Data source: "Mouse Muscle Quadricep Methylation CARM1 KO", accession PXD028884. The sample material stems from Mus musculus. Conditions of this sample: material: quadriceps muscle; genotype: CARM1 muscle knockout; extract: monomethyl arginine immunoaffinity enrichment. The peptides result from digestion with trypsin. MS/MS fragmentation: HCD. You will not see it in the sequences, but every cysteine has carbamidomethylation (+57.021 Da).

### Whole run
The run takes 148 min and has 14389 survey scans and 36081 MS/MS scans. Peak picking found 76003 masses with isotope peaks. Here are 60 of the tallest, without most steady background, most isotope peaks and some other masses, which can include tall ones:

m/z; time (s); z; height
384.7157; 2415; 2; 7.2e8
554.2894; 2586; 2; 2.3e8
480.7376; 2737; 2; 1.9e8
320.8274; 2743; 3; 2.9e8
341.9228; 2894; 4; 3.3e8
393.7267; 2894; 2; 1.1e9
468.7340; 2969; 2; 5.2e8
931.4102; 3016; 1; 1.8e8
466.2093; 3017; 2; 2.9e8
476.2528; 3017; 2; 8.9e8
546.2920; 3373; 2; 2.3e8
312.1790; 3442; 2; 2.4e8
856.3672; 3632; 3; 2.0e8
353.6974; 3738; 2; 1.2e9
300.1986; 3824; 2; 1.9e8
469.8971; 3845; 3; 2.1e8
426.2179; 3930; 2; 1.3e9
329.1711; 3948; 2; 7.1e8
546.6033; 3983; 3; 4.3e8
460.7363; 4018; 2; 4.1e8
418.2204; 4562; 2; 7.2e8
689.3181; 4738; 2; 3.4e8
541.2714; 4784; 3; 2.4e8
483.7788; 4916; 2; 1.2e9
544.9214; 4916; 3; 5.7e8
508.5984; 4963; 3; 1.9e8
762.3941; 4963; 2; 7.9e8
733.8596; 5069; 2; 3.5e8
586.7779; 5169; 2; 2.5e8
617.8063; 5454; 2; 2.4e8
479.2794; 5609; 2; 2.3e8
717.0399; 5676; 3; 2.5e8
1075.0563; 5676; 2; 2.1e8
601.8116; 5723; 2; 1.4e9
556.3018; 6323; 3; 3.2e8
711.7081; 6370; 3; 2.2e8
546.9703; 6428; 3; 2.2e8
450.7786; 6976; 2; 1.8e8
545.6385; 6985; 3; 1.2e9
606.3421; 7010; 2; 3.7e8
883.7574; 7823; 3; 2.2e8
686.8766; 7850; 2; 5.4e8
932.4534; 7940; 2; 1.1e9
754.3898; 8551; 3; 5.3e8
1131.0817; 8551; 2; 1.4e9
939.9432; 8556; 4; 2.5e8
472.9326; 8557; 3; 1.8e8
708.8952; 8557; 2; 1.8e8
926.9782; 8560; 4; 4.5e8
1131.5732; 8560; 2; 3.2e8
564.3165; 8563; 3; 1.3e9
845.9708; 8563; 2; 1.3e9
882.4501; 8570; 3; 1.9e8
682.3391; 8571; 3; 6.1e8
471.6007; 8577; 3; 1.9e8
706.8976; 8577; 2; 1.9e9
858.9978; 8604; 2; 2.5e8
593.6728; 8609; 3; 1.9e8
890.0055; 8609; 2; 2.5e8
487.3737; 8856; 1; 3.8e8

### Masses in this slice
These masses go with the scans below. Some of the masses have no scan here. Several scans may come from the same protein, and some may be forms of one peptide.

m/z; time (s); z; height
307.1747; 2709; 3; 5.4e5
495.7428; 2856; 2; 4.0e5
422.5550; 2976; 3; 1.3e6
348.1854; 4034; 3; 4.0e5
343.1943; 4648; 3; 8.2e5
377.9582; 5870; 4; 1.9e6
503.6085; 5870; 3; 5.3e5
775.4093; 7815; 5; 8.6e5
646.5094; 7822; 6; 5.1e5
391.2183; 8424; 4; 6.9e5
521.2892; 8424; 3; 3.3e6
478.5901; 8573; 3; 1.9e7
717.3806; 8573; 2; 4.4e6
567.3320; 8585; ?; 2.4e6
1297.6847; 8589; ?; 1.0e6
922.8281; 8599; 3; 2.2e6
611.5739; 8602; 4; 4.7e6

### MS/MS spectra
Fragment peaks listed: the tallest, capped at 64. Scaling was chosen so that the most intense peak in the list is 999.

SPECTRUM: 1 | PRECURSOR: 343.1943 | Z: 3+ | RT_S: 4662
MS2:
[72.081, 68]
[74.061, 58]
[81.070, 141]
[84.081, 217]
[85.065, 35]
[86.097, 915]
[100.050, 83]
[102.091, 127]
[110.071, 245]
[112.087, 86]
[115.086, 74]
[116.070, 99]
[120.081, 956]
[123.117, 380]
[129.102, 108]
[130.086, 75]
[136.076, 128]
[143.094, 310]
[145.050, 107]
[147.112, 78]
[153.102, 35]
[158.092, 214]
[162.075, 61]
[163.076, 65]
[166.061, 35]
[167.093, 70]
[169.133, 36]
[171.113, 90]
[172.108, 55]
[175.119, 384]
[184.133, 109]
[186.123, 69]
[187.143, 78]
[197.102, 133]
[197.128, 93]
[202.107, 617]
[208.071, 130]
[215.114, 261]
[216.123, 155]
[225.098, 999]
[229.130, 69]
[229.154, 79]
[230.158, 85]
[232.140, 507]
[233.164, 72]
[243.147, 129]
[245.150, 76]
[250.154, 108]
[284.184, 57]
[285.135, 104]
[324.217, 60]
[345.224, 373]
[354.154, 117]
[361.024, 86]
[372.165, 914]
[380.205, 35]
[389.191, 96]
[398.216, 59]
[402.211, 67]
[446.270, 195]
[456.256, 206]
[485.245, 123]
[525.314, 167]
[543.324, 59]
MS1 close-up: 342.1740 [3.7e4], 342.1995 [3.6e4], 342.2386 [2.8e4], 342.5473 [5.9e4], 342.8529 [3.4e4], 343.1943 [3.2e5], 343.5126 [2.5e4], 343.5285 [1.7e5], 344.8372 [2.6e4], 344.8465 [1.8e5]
Ion assignments: 74.06 -> imm T | 86.10 -> imm L/I | 110.07 -> imm H | 112.09 -> imm R-NH3 | 120.08 -> imm F | 158.09 -> y1-NH3 | 171.11 -> internal-IG | 175.12 -> y1 | 197.10 -> a2 | 215.11 -> y2-NH3 | 225.10 -> b2 | 232.14 -> y2 | 285.14 -> internal-HF | 345.22 -> y3 | 354.15 -> b3-H2O | 372.17 -> b3 | 398.22 -> internal-HFI | 446.27 -> y4 | 485.25 -> b4 | 525.31 -> y5-H2O | 543.32 -> y5
Interpretation: SHFIPTIGR
ID confidence: secure, 99%
Other contenders: none found

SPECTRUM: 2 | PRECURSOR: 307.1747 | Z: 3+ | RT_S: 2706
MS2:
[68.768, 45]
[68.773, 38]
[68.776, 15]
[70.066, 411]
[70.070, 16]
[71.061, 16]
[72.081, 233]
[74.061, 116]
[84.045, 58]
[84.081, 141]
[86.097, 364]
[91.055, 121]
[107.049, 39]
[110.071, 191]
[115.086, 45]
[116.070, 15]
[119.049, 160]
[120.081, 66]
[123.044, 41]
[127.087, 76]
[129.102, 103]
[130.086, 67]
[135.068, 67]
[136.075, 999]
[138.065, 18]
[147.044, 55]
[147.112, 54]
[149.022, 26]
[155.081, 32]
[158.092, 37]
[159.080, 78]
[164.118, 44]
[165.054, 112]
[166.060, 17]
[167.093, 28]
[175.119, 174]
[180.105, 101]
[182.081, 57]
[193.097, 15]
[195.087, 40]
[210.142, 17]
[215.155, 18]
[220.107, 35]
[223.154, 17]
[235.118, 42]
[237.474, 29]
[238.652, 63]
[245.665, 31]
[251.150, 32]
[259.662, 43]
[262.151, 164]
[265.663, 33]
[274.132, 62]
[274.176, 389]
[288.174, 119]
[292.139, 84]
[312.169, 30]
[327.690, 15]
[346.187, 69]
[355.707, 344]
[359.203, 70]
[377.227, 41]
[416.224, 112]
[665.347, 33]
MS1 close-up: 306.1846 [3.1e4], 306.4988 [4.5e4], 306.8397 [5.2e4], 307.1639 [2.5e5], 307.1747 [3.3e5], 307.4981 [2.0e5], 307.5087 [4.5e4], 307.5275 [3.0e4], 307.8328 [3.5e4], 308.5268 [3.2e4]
Ion assignments: 70.07 -> imm P | 72.08 -> imm V | 86.10 -> imm L/I | 110.07 -> imm H | 127.09 -> a2 | 155.08 -> b2 | 158.09 -> y1-NH3 | 175.12 -> y1 | 180.11 -> y3(2+) | 262.15 -> y2 | 274.13 -> b3-H2O | 292.14 -> b3 | 359.20 -> y3 | 416.22 -> y4
Interpretation: GPHLVGPSR
ID confidence: secure, 99%
Other contenders: none found

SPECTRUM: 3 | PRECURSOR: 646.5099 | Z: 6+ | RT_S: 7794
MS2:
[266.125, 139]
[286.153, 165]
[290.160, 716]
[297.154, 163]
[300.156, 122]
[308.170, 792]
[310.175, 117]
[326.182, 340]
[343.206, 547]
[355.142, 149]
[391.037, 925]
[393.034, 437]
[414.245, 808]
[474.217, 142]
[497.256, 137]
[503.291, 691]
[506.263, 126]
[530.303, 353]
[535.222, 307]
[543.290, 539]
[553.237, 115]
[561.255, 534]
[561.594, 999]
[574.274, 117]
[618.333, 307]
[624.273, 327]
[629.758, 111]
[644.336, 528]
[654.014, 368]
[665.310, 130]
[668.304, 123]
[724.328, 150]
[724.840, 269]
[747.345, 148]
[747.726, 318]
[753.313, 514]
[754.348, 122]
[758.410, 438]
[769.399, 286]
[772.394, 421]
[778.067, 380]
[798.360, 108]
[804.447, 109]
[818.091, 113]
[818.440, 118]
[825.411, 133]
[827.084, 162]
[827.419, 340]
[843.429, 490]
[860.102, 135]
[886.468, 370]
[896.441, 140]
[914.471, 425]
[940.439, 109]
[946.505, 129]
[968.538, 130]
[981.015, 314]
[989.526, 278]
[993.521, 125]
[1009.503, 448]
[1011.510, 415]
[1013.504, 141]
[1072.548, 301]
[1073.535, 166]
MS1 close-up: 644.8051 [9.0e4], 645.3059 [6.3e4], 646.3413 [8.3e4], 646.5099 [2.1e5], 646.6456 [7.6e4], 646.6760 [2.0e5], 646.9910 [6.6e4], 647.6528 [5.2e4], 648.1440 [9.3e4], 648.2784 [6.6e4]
Ion assignments: 290.16 -> b3-H2O | 297.15 -> internal-PAAG | 308.17 -> b3 | 326.18 -> y3-NH3 | 343.21 -> y3 | 355.14 -> internal-PPC | 414.25 -> y4 | 497.26 -> y11-H2O(2+) | 506.26 -> y11(2+) | 543.29 -> y5 | 618.33 -> b7 | 644.34 -> y6 | 772.39 -> y8 | 778.07 -> b22(3+) | 818.44 -> b9 | 825.41 -> y9-H2O | 827.08 -> b23(3+) | 827.42 -> b23(3+) isotope | 843.43 -> y9 | 860.10 -> b24(3+) | 896.44 -> y10-H2O | 914.47 -> y10 | 981.02 -> b19-NH3(2+) | 989.53 -> b19(2+) | 993.52 -> y11-H2O | 1011.51 -> y11
Interpretation: HGLPGVGVTTSLRPPHHFSPPCFVVALPAAGATEAPAR at M+2
ID confidence: probable, 90%
Other contenders: none found

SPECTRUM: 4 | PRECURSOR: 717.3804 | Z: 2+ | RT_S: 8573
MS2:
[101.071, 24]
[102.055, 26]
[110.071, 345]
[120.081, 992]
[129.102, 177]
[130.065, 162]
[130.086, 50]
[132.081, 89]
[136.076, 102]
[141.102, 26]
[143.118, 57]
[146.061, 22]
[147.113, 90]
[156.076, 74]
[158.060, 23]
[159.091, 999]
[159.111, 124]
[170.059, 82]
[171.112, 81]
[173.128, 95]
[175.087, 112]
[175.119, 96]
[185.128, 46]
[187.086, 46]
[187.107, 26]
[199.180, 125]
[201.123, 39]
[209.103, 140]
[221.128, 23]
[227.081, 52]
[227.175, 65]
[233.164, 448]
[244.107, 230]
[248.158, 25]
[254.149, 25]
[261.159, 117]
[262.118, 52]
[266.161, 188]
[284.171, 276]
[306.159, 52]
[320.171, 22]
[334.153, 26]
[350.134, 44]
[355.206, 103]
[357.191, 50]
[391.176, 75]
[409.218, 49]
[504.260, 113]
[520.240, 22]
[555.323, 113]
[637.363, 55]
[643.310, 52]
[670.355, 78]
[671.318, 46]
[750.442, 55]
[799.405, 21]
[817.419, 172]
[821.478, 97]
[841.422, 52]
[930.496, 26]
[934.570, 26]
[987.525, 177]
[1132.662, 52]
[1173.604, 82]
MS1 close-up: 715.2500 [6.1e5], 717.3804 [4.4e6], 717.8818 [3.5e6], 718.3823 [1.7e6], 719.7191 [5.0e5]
Ion assignments: 110.07 -> imm H | 120.08 -> imm F | 129.10 -> y1-H2O | 130.09 -> y1-NH3 | 143.12 -> internal-GI-CO | 147.11 -> y1 | 159.09 -> imm W | 171.11 -> internal-GI | 173.13 -> internal-SL-CO | 185.13 -> internal-LA | 201.12 -> internal-SL | 209.10 -> internal-AH | 233.16 -> a2 | 244.11 -> internal-WG | 261.16 -> b2 | 266.16 -> y2-H2O | 284.17 -> y2 | 306.16 -> internal-FW-CO | 334.15 -> internal-FW | 350.13 -> internal-FDS | 355.21 -> y3 | 357.19 -> internal-WGI | 391.18 -> internal-FWG | 409.22 -> internal-SLAH | 504.26 -> b4 | 555.32 -> y5 | 670.36 -> y6 | 799.41 -> y7-H2O | 817.42 -> y7 | 930.50 -> y8 | 987.53 -> y9 | 1173.60 -> y10
Interpretation: LFWGIFDSLAHK
ID confidence: secure, 99%
Other contenders: none found

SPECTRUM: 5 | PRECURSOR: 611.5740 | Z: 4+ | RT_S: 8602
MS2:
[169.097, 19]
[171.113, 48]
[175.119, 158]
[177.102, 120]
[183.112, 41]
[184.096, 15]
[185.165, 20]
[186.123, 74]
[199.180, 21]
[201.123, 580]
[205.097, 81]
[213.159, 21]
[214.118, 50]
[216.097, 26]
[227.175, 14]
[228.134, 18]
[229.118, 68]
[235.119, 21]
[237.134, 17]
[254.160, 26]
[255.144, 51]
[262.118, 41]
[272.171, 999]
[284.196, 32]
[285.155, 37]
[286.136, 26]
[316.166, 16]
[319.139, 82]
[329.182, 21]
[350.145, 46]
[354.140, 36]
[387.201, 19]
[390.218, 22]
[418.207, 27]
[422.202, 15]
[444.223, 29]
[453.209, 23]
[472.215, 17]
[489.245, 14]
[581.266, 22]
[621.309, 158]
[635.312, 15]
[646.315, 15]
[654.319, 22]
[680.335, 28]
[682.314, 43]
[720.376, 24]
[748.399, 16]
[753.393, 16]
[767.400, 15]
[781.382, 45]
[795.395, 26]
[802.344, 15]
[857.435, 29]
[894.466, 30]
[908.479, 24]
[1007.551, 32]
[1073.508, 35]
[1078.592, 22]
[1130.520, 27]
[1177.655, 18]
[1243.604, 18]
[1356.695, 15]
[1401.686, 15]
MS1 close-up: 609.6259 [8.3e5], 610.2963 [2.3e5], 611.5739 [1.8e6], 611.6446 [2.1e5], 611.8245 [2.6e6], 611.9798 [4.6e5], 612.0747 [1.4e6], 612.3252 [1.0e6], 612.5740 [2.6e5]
Ion assignments: 171.11 -> internal-IG | 175.12 -> y1 | 177.10 -> internal-GF-CO | 185.17 -> internal-VL-CO | 186.12 -> internal-NV-CO | 199.18 -> internal-LL-CO | 201.12 -> a2 | 205.10 -> internal-GF | 213.16 -> internal-VL | 214.12 -> internal-NV | 216.10 -> internal-TN | 227.18 -> internal-LL | 228.13 -> internal-NL | 229.12 -> b2 | 235.12 -> internal-PH | 237.13 -> internal-HV | 254.16 -> y2-H2O | 255.14 -> y2-NH3 | 262.12 -> internal-FN | 272.17 -> y2 | 284.20 -> internal-AVL | 285.16 -> internal-NVA | 286.14 -> b3 | 319.14 -> internal-GFN | 329.18 -> internal-LTN | 350.15 -> internal-PHD | 354.14 -> internal-SEH | 387.20 -> y3 | 418.21 -> internal-GFNV | 453.21 -> internal-SEHV | 621.31 -> y5 | 646.32 -> b6 | 720.38 -> y6 | 857.44 -> y7 | 1073.51 -> y9 | 1401.69 -> y12
Interpretation: DIGFNVAVLLTNLSEHVPHDPR
ID confidence: secure, 99%
Other contenders: none found

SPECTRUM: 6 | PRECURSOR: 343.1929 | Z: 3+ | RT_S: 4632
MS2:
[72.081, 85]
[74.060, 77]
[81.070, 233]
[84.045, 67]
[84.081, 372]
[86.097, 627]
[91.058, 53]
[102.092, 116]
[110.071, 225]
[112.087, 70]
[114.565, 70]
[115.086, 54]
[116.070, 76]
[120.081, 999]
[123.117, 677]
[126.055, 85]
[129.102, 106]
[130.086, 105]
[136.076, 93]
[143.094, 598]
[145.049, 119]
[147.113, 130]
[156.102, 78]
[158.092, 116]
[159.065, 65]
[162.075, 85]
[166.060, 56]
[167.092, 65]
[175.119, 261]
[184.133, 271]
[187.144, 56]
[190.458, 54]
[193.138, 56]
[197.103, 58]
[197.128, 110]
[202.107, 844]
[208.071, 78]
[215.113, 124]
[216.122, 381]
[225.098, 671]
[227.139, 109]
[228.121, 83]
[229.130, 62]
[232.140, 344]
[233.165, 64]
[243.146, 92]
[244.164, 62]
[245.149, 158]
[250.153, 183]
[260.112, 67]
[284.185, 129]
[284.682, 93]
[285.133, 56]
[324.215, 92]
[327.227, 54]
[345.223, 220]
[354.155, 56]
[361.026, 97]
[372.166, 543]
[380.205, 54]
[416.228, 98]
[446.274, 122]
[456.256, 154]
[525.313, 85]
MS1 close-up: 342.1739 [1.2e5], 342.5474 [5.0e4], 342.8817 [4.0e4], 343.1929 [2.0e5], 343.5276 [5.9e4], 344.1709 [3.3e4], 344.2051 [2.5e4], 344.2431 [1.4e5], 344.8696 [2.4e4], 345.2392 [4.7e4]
The same precursor as scan 1. Shared peaks include that scan's b2, b3, y1, y2, y3 and y4.
Ion assignments: 74.06 -> imm T | 86.10 -> imm L/I | 110.07 -> imm H | 112.09 -> imm R-NH3 | 120.08 -> imm F | 158.09 -> y1-NH3 | 175.12 -> y1 | 197.10 -> a2 | 215.11 -> y2-NH3 | 225.10 -> b2 | 232.14 -> y2 | 345.22 -> y3 | 354.16 -> b3-H2O | 372.17 -> b3 | 446.27 -> y4 | 525.31 -> y5-H2O
Interpretation: SHFIPTIGR
ID confidence: secure, 98%
Other contenders: none found

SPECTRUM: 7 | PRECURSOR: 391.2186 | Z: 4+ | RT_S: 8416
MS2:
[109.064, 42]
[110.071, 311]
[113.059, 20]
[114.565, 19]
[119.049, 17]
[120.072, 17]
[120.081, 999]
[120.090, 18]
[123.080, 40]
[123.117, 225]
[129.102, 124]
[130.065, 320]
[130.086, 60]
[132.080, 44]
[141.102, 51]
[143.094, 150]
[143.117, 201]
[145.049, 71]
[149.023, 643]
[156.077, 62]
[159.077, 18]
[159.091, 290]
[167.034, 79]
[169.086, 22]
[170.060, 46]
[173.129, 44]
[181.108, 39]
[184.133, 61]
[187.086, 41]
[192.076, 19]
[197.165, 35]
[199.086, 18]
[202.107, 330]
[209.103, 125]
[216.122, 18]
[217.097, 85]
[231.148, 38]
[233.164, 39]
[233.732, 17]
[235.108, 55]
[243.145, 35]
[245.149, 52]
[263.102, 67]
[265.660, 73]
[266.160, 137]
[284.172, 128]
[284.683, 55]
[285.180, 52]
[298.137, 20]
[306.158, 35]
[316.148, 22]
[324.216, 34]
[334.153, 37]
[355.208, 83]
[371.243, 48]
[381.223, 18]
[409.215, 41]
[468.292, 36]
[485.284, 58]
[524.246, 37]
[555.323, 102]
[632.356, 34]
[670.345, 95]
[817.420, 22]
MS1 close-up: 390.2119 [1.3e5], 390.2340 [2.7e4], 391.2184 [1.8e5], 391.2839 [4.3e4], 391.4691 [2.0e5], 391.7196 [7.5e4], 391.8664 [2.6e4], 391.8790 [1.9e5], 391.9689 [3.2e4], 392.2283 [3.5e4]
Against scan 4, the neutral mass is about 128.10 Da heavier. Recurring here: scan 4's y2, y3, y5, y6 and y7. Moved by the same mass: scan 4's b4 to 632.36 (b5 here).
Ion assignments: 110.07 -> imm H | 120.08 -> imm F | 129.10 -> y1-H2O | 130.09 -> y1-NH3 | 159.09 -> imm W | 266.16 -> y2-H2O | 284.17 -> y2 | 298.14 -> internal-DSL-H2O | 316.15 -> internal-DSL | 355.21 -> y3 | 371.24 -> b3-H2O | 409.22 -> y7(2+) | 468.29 -> y4 | 555.32 -> y5 | 632.36 -> b5 | 670.35 -> y6 | 817.42 -> y7
Interpretation: KLFWGIFDSLAHK
ID confidence: secure, 99%
Other contenders: none found

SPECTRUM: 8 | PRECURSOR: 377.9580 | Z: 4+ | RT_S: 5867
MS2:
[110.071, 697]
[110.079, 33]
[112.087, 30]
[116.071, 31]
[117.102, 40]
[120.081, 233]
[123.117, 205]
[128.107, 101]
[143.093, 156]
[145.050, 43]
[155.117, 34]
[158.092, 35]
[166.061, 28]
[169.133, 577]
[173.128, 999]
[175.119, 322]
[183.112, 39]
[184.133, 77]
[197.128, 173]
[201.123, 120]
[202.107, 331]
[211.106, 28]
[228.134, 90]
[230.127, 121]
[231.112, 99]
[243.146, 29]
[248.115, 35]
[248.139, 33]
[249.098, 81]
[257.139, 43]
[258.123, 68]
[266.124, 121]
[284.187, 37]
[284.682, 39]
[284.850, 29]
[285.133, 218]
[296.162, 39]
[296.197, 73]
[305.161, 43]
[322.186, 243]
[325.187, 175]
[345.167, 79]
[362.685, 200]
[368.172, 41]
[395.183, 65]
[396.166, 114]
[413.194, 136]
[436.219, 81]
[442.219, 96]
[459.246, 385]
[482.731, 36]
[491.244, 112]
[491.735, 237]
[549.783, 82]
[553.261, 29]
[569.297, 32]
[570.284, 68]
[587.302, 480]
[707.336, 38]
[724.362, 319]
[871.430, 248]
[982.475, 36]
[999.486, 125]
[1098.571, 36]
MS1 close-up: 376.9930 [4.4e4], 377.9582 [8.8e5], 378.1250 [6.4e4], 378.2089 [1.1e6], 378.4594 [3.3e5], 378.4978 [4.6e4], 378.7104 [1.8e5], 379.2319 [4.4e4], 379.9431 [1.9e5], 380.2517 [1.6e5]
Ion assignments: 110.07 -> imm H | 112.09 -> imm R-NH3 | 120.08 -> imm F | 158.09 -> y1-NH3 | 169.13 -> internal-PV-CO | 173.13 -> a2 | 175.12 -> y1 | 183.11 -> b2-H2O | 197.13 -> internal-PV | 201.12 -> b2 | 228.13 -> internal-VQ | 230.13 -> y3(2+) | 257.14 -> internal-FH-CO | 266.12 -> internal-HQ | 285.13 -> internal-FH | 296.20 -> b3-H2O | 305.16 -> y2-NH3 | 322.19 -> y2 | 325.19 -> internal-PVQ | 362.69 -> y5(2+) | 413.19 -> internal-QFH | 436.22 -> y6(2+) | 442.22 -> y3-NH3 | 459.25 -> y3 | 491.74 -> y7-NH3(2+) | 549.78 -> y8(2+) | 569.30 -> y4-H2O | 587.30 -> y4 | 707.34 -> y5-NH3 | 724.36 -> y5 | 871.43 -> y6 | 999.49 -> y7
Interpretation: LSLPVQFHQHFR
ID confidence: secure, 99%
Other contenders: none found

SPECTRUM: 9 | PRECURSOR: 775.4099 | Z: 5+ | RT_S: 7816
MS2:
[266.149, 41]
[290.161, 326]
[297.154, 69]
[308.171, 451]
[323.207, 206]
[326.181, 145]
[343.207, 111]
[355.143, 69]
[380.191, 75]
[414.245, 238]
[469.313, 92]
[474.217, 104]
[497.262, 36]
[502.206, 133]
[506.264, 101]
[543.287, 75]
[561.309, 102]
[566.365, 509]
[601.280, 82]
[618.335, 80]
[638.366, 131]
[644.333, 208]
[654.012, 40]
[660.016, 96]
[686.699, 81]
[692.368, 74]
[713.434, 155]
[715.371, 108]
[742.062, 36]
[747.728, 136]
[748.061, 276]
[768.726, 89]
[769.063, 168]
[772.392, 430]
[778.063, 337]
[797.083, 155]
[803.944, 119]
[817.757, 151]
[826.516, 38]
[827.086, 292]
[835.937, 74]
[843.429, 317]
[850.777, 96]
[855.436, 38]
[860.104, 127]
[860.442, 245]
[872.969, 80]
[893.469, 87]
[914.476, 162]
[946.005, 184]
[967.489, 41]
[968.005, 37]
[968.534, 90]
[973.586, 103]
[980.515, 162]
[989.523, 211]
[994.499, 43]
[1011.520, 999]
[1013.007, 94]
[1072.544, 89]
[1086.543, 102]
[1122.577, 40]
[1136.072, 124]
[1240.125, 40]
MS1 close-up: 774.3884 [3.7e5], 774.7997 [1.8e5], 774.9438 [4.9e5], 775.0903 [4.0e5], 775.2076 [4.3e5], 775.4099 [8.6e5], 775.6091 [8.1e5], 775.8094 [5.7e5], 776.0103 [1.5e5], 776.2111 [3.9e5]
Ion assignments: 290.16 -> b3-H2O | 297.15 -> internal-PAAG | 308.17 -> b3 | 326.18 -> y3-NH3 | 343.21 -> y3 | 355.14 -> internal-PPC | 414.25 -> y4 | 497.26 -> y11-H2O(2+) | 506.26 -> y11(2+) | 543.29 -> y5 | 561.31 -> b6 | 601.28 -> internal-PPCFV | 618.34 -> b7 | 638.37 -> b13(2+) | 644.33 -> y6 | 660.02 -> b19(3+) | 692.37 -> b20(3+) | 715.37 -> y7 | 772.39 -> y8 | 778.06 -> b22(3+) | 803.94 -> b16(2+) | 827.09 -> b23(3+) | 843.43 -> y9 | 860.10 -> b24(3+) | 860.44 -> b24(3+) isotope | 946.01 -> b18(2+) | 980.52 -> b19-H2O(2+) | 989.52 -> b19(2+) | 994.50 -> y11-NH3 | 1011.52 -> y11 | 1240.13 -> b23(2+)
Interpretation: HGLPGVGVTTSLRPPHHFSPPCFVVALPAAGATEAPAR at M+1
ID confidence: secure, 99%
Other contenders: none found

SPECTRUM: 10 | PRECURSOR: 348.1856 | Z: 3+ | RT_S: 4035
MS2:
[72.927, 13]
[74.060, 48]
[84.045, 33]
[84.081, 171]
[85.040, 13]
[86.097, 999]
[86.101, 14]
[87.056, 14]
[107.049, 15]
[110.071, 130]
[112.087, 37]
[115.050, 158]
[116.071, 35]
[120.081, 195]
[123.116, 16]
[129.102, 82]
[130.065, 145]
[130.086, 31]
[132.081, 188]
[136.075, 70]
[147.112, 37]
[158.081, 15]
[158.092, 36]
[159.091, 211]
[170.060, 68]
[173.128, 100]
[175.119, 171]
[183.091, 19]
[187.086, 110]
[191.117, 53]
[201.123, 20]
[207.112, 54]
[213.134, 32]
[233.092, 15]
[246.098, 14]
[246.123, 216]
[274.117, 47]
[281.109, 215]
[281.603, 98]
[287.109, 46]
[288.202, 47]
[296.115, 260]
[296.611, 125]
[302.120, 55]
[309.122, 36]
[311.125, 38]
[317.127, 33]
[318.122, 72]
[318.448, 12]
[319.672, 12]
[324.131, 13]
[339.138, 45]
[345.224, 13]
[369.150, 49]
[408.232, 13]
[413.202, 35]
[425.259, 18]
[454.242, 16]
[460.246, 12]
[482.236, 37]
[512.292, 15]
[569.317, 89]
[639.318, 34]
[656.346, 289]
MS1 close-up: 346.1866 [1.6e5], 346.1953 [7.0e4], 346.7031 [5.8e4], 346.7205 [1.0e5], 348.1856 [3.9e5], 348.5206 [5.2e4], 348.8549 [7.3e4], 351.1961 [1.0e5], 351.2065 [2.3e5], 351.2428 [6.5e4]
Ion assignments: 86.10 -> imm L/I | 110.07 -> imm H | 112.09 -> imm R-NH3 | 158.09 -> y1-NH3 | 159.09 -> imm W | 173.13 -> a2 | 175.12 -> y1 | 201.12 -> b2 | 213.13 -> y3(2+) | 246.12 -> internal-SW-CO | 274.12 -> internal-SW | 288.20 -> y2 | 319.67 -> y6-H2O(2+) | 369.15 -> internal-SGSH | 408.23 -> y3-NH3 | 413.20 -> y7-NH3(2+) | 425.26 -> y3 | 512.29 -> y4 | 569.32 -> y5 | 639.32 -> y6-NH3 | 656.35 -> y6
Interpretation: ISWSGSHLR
ID confidence: secure, 99%
Other contenders: none found

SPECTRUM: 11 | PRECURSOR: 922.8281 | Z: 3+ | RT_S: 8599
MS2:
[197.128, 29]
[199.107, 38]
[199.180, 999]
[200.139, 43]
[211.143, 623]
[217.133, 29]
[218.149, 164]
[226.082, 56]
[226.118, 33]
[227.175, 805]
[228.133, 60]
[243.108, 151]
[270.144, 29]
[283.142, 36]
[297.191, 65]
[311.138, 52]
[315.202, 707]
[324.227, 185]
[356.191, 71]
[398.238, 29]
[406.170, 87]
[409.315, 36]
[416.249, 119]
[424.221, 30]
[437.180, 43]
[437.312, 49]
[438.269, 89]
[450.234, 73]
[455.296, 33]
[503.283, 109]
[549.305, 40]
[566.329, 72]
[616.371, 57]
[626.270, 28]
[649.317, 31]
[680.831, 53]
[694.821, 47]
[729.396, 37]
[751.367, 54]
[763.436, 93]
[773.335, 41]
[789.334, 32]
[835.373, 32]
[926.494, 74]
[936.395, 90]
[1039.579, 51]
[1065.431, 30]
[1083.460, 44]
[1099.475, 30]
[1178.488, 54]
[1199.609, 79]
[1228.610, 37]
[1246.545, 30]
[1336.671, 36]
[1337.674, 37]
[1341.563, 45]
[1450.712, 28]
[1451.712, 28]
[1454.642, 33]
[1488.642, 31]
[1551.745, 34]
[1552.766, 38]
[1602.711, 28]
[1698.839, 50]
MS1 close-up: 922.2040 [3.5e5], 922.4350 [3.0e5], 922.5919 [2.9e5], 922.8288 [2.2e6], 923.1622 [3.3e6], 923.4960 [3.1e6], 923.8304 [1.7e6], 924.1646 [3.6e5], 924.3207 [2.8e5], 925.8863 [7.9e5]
Ion assignments: 199.11 -> internal-TP | 199.18 -> a2 | 200.14 -> y2-H2O | 211.14 -> internal-LP | 218.15 -> y2 | 227.18 -> b2 | 228.13 -> internal-IN | 243.11 -> internal-NQ | 270.14 -> internal-TPA | 283.14 -> internal-YF-CO | 297.19 -> y3-H2O | 311.14 -> internal-YF | 315.20 -> y3 | 324.23 -> internal-LLP | 356.19 -> internal-INQ | 398.24 -> y4-H2O | 406.17 -> internal-NQY | 409.32 -> a4 | 416.25 -> y4 | 424.22 -> internal-LYF | 437.31 -> b4 | 438.27 -> internal-PLIN | 503.28 -> y5 | 566.33 -> internal-PLINQ | 616.37 -> y6 | 729.40 -> internal-PLINQY | 763.44 -> y7 | 926.49 -> y8 | 1039.58 -> y9 | 1199.61 -> y10 | 1336.67 -> y11 | 1337.67 -> y11 isotope | 1450.71 -> y12 | 1451.71 -> y12 isotope | 1698.84 -> y14
Interpretation: ILLPLINQYFTNHCLYFLSTPAK
ID confidence: secure, 98%
Other contenders: none found

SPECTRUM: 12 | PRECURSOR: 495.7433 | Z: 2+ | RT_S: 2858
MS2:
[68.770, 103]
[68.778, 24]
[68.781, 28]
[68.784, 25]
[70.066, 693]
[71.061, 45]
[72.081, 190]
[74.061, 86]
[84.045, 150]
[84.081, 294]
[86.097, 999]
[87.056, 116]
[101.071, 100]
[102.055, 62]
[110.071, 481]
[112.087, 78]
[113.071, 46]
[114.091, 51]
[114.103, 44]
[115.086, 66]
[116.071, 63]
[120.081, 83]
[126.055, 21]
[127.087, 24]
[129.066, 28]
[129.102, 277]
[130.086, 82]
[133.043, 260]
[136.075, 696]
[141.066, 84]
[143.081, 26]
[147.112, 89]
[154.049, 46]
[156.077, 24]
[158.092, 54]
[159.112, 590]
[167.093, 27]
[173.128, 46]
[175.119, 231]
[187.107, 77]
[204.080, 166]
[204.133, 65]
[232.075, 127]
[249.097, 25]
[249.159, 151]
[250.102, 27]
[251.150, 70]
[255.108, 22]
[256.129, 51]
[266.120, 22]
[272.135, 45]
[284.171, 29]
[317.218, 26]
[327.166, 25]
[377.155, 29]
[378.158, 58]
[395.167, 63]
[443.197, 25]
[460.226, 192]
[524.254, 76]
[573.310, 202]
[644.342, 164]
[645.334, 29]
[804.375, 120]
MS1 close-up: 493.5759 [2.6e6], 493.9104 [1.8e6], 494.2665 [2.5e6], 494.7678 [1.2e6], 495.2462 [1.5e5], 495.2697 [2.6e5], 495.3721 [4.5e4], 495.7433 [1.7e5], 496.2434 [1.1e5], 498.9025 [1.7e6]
Ion assignments: 72.08 -> imm V | 86.10 -> imm L/I | 87.06 -> imm N | 112.09 -> imm R-NH3 | 133.04 -> imm C(cam) | 158.09 -> y1-NH3 | 159.11 -> a2 | 175.12 -> y1 | 187.11 -> b2 | 272.14 -> y2-NH3 | 443.20 -> y4-NH3 | 460.23 -> y4 | 573.31 -> y5 | 644.34 -> y6 | 804.38 -> y7
Interpretation: SVCALGNNR
ID confidence: secure, 99%
Other contenders: none found

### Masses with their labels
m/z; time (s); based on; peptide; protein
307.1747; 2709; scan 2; GPHLVGPSR; Ryr1
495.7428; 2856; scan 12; SVCALGNNR; Ryr1
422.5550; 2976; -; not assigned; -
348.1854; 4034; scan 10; ISWSGSHLR; Ryr1
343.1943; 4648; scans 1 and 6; SHFIPTIGR; Ryr1
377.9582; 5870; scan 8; LSLPVQFHQHFR; Ryr1
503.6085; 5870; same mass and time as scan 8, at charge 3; LSLPVQFHQHFR; Ryr1
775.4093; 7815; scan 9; HGLPGVGVTTSLRPPHHFSPPCFVVALPAAGATEAPAR at M+1; Ryr1
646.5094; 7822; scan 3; HGLPGVGVTTSLRPPHHFSPPCFVVALPAAGATEAPAR at M+2; Ryr1
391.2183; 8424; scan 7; KLFWGIFDSLAHK; Ryr1
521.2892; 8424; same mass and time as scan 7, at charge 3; KLFWGIFDSLAHK; Ryr1
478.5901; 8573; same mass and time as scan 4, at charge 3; LFWGIFDSLAHK; Ryr1
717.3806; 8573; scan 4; LFWGIFDSLAHK; Ryr1
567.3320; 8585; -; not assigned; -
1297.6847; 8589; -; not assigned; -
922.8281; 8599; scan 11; ILLPLINQYFTNHCLYFLSTPAK; Ryr1
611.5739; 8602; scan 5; DIGFNVAVLLTNLSEHVPHDPR; Ryr1

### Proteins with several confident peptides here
- Scans 1, 2, 3, 4, 5, 6, 7, 8, 9, 10, 11 and 12: 10 peptides of Ryanodine receptor 1 (Ryr1, E9PZQ0). These scans cover residues 268-276, 837-845, 1292-1303, 1673-1681, 1762-1799, 2678-2690, 3002-3024, 3357-3365 and 4141-4162 of its 5035 residues.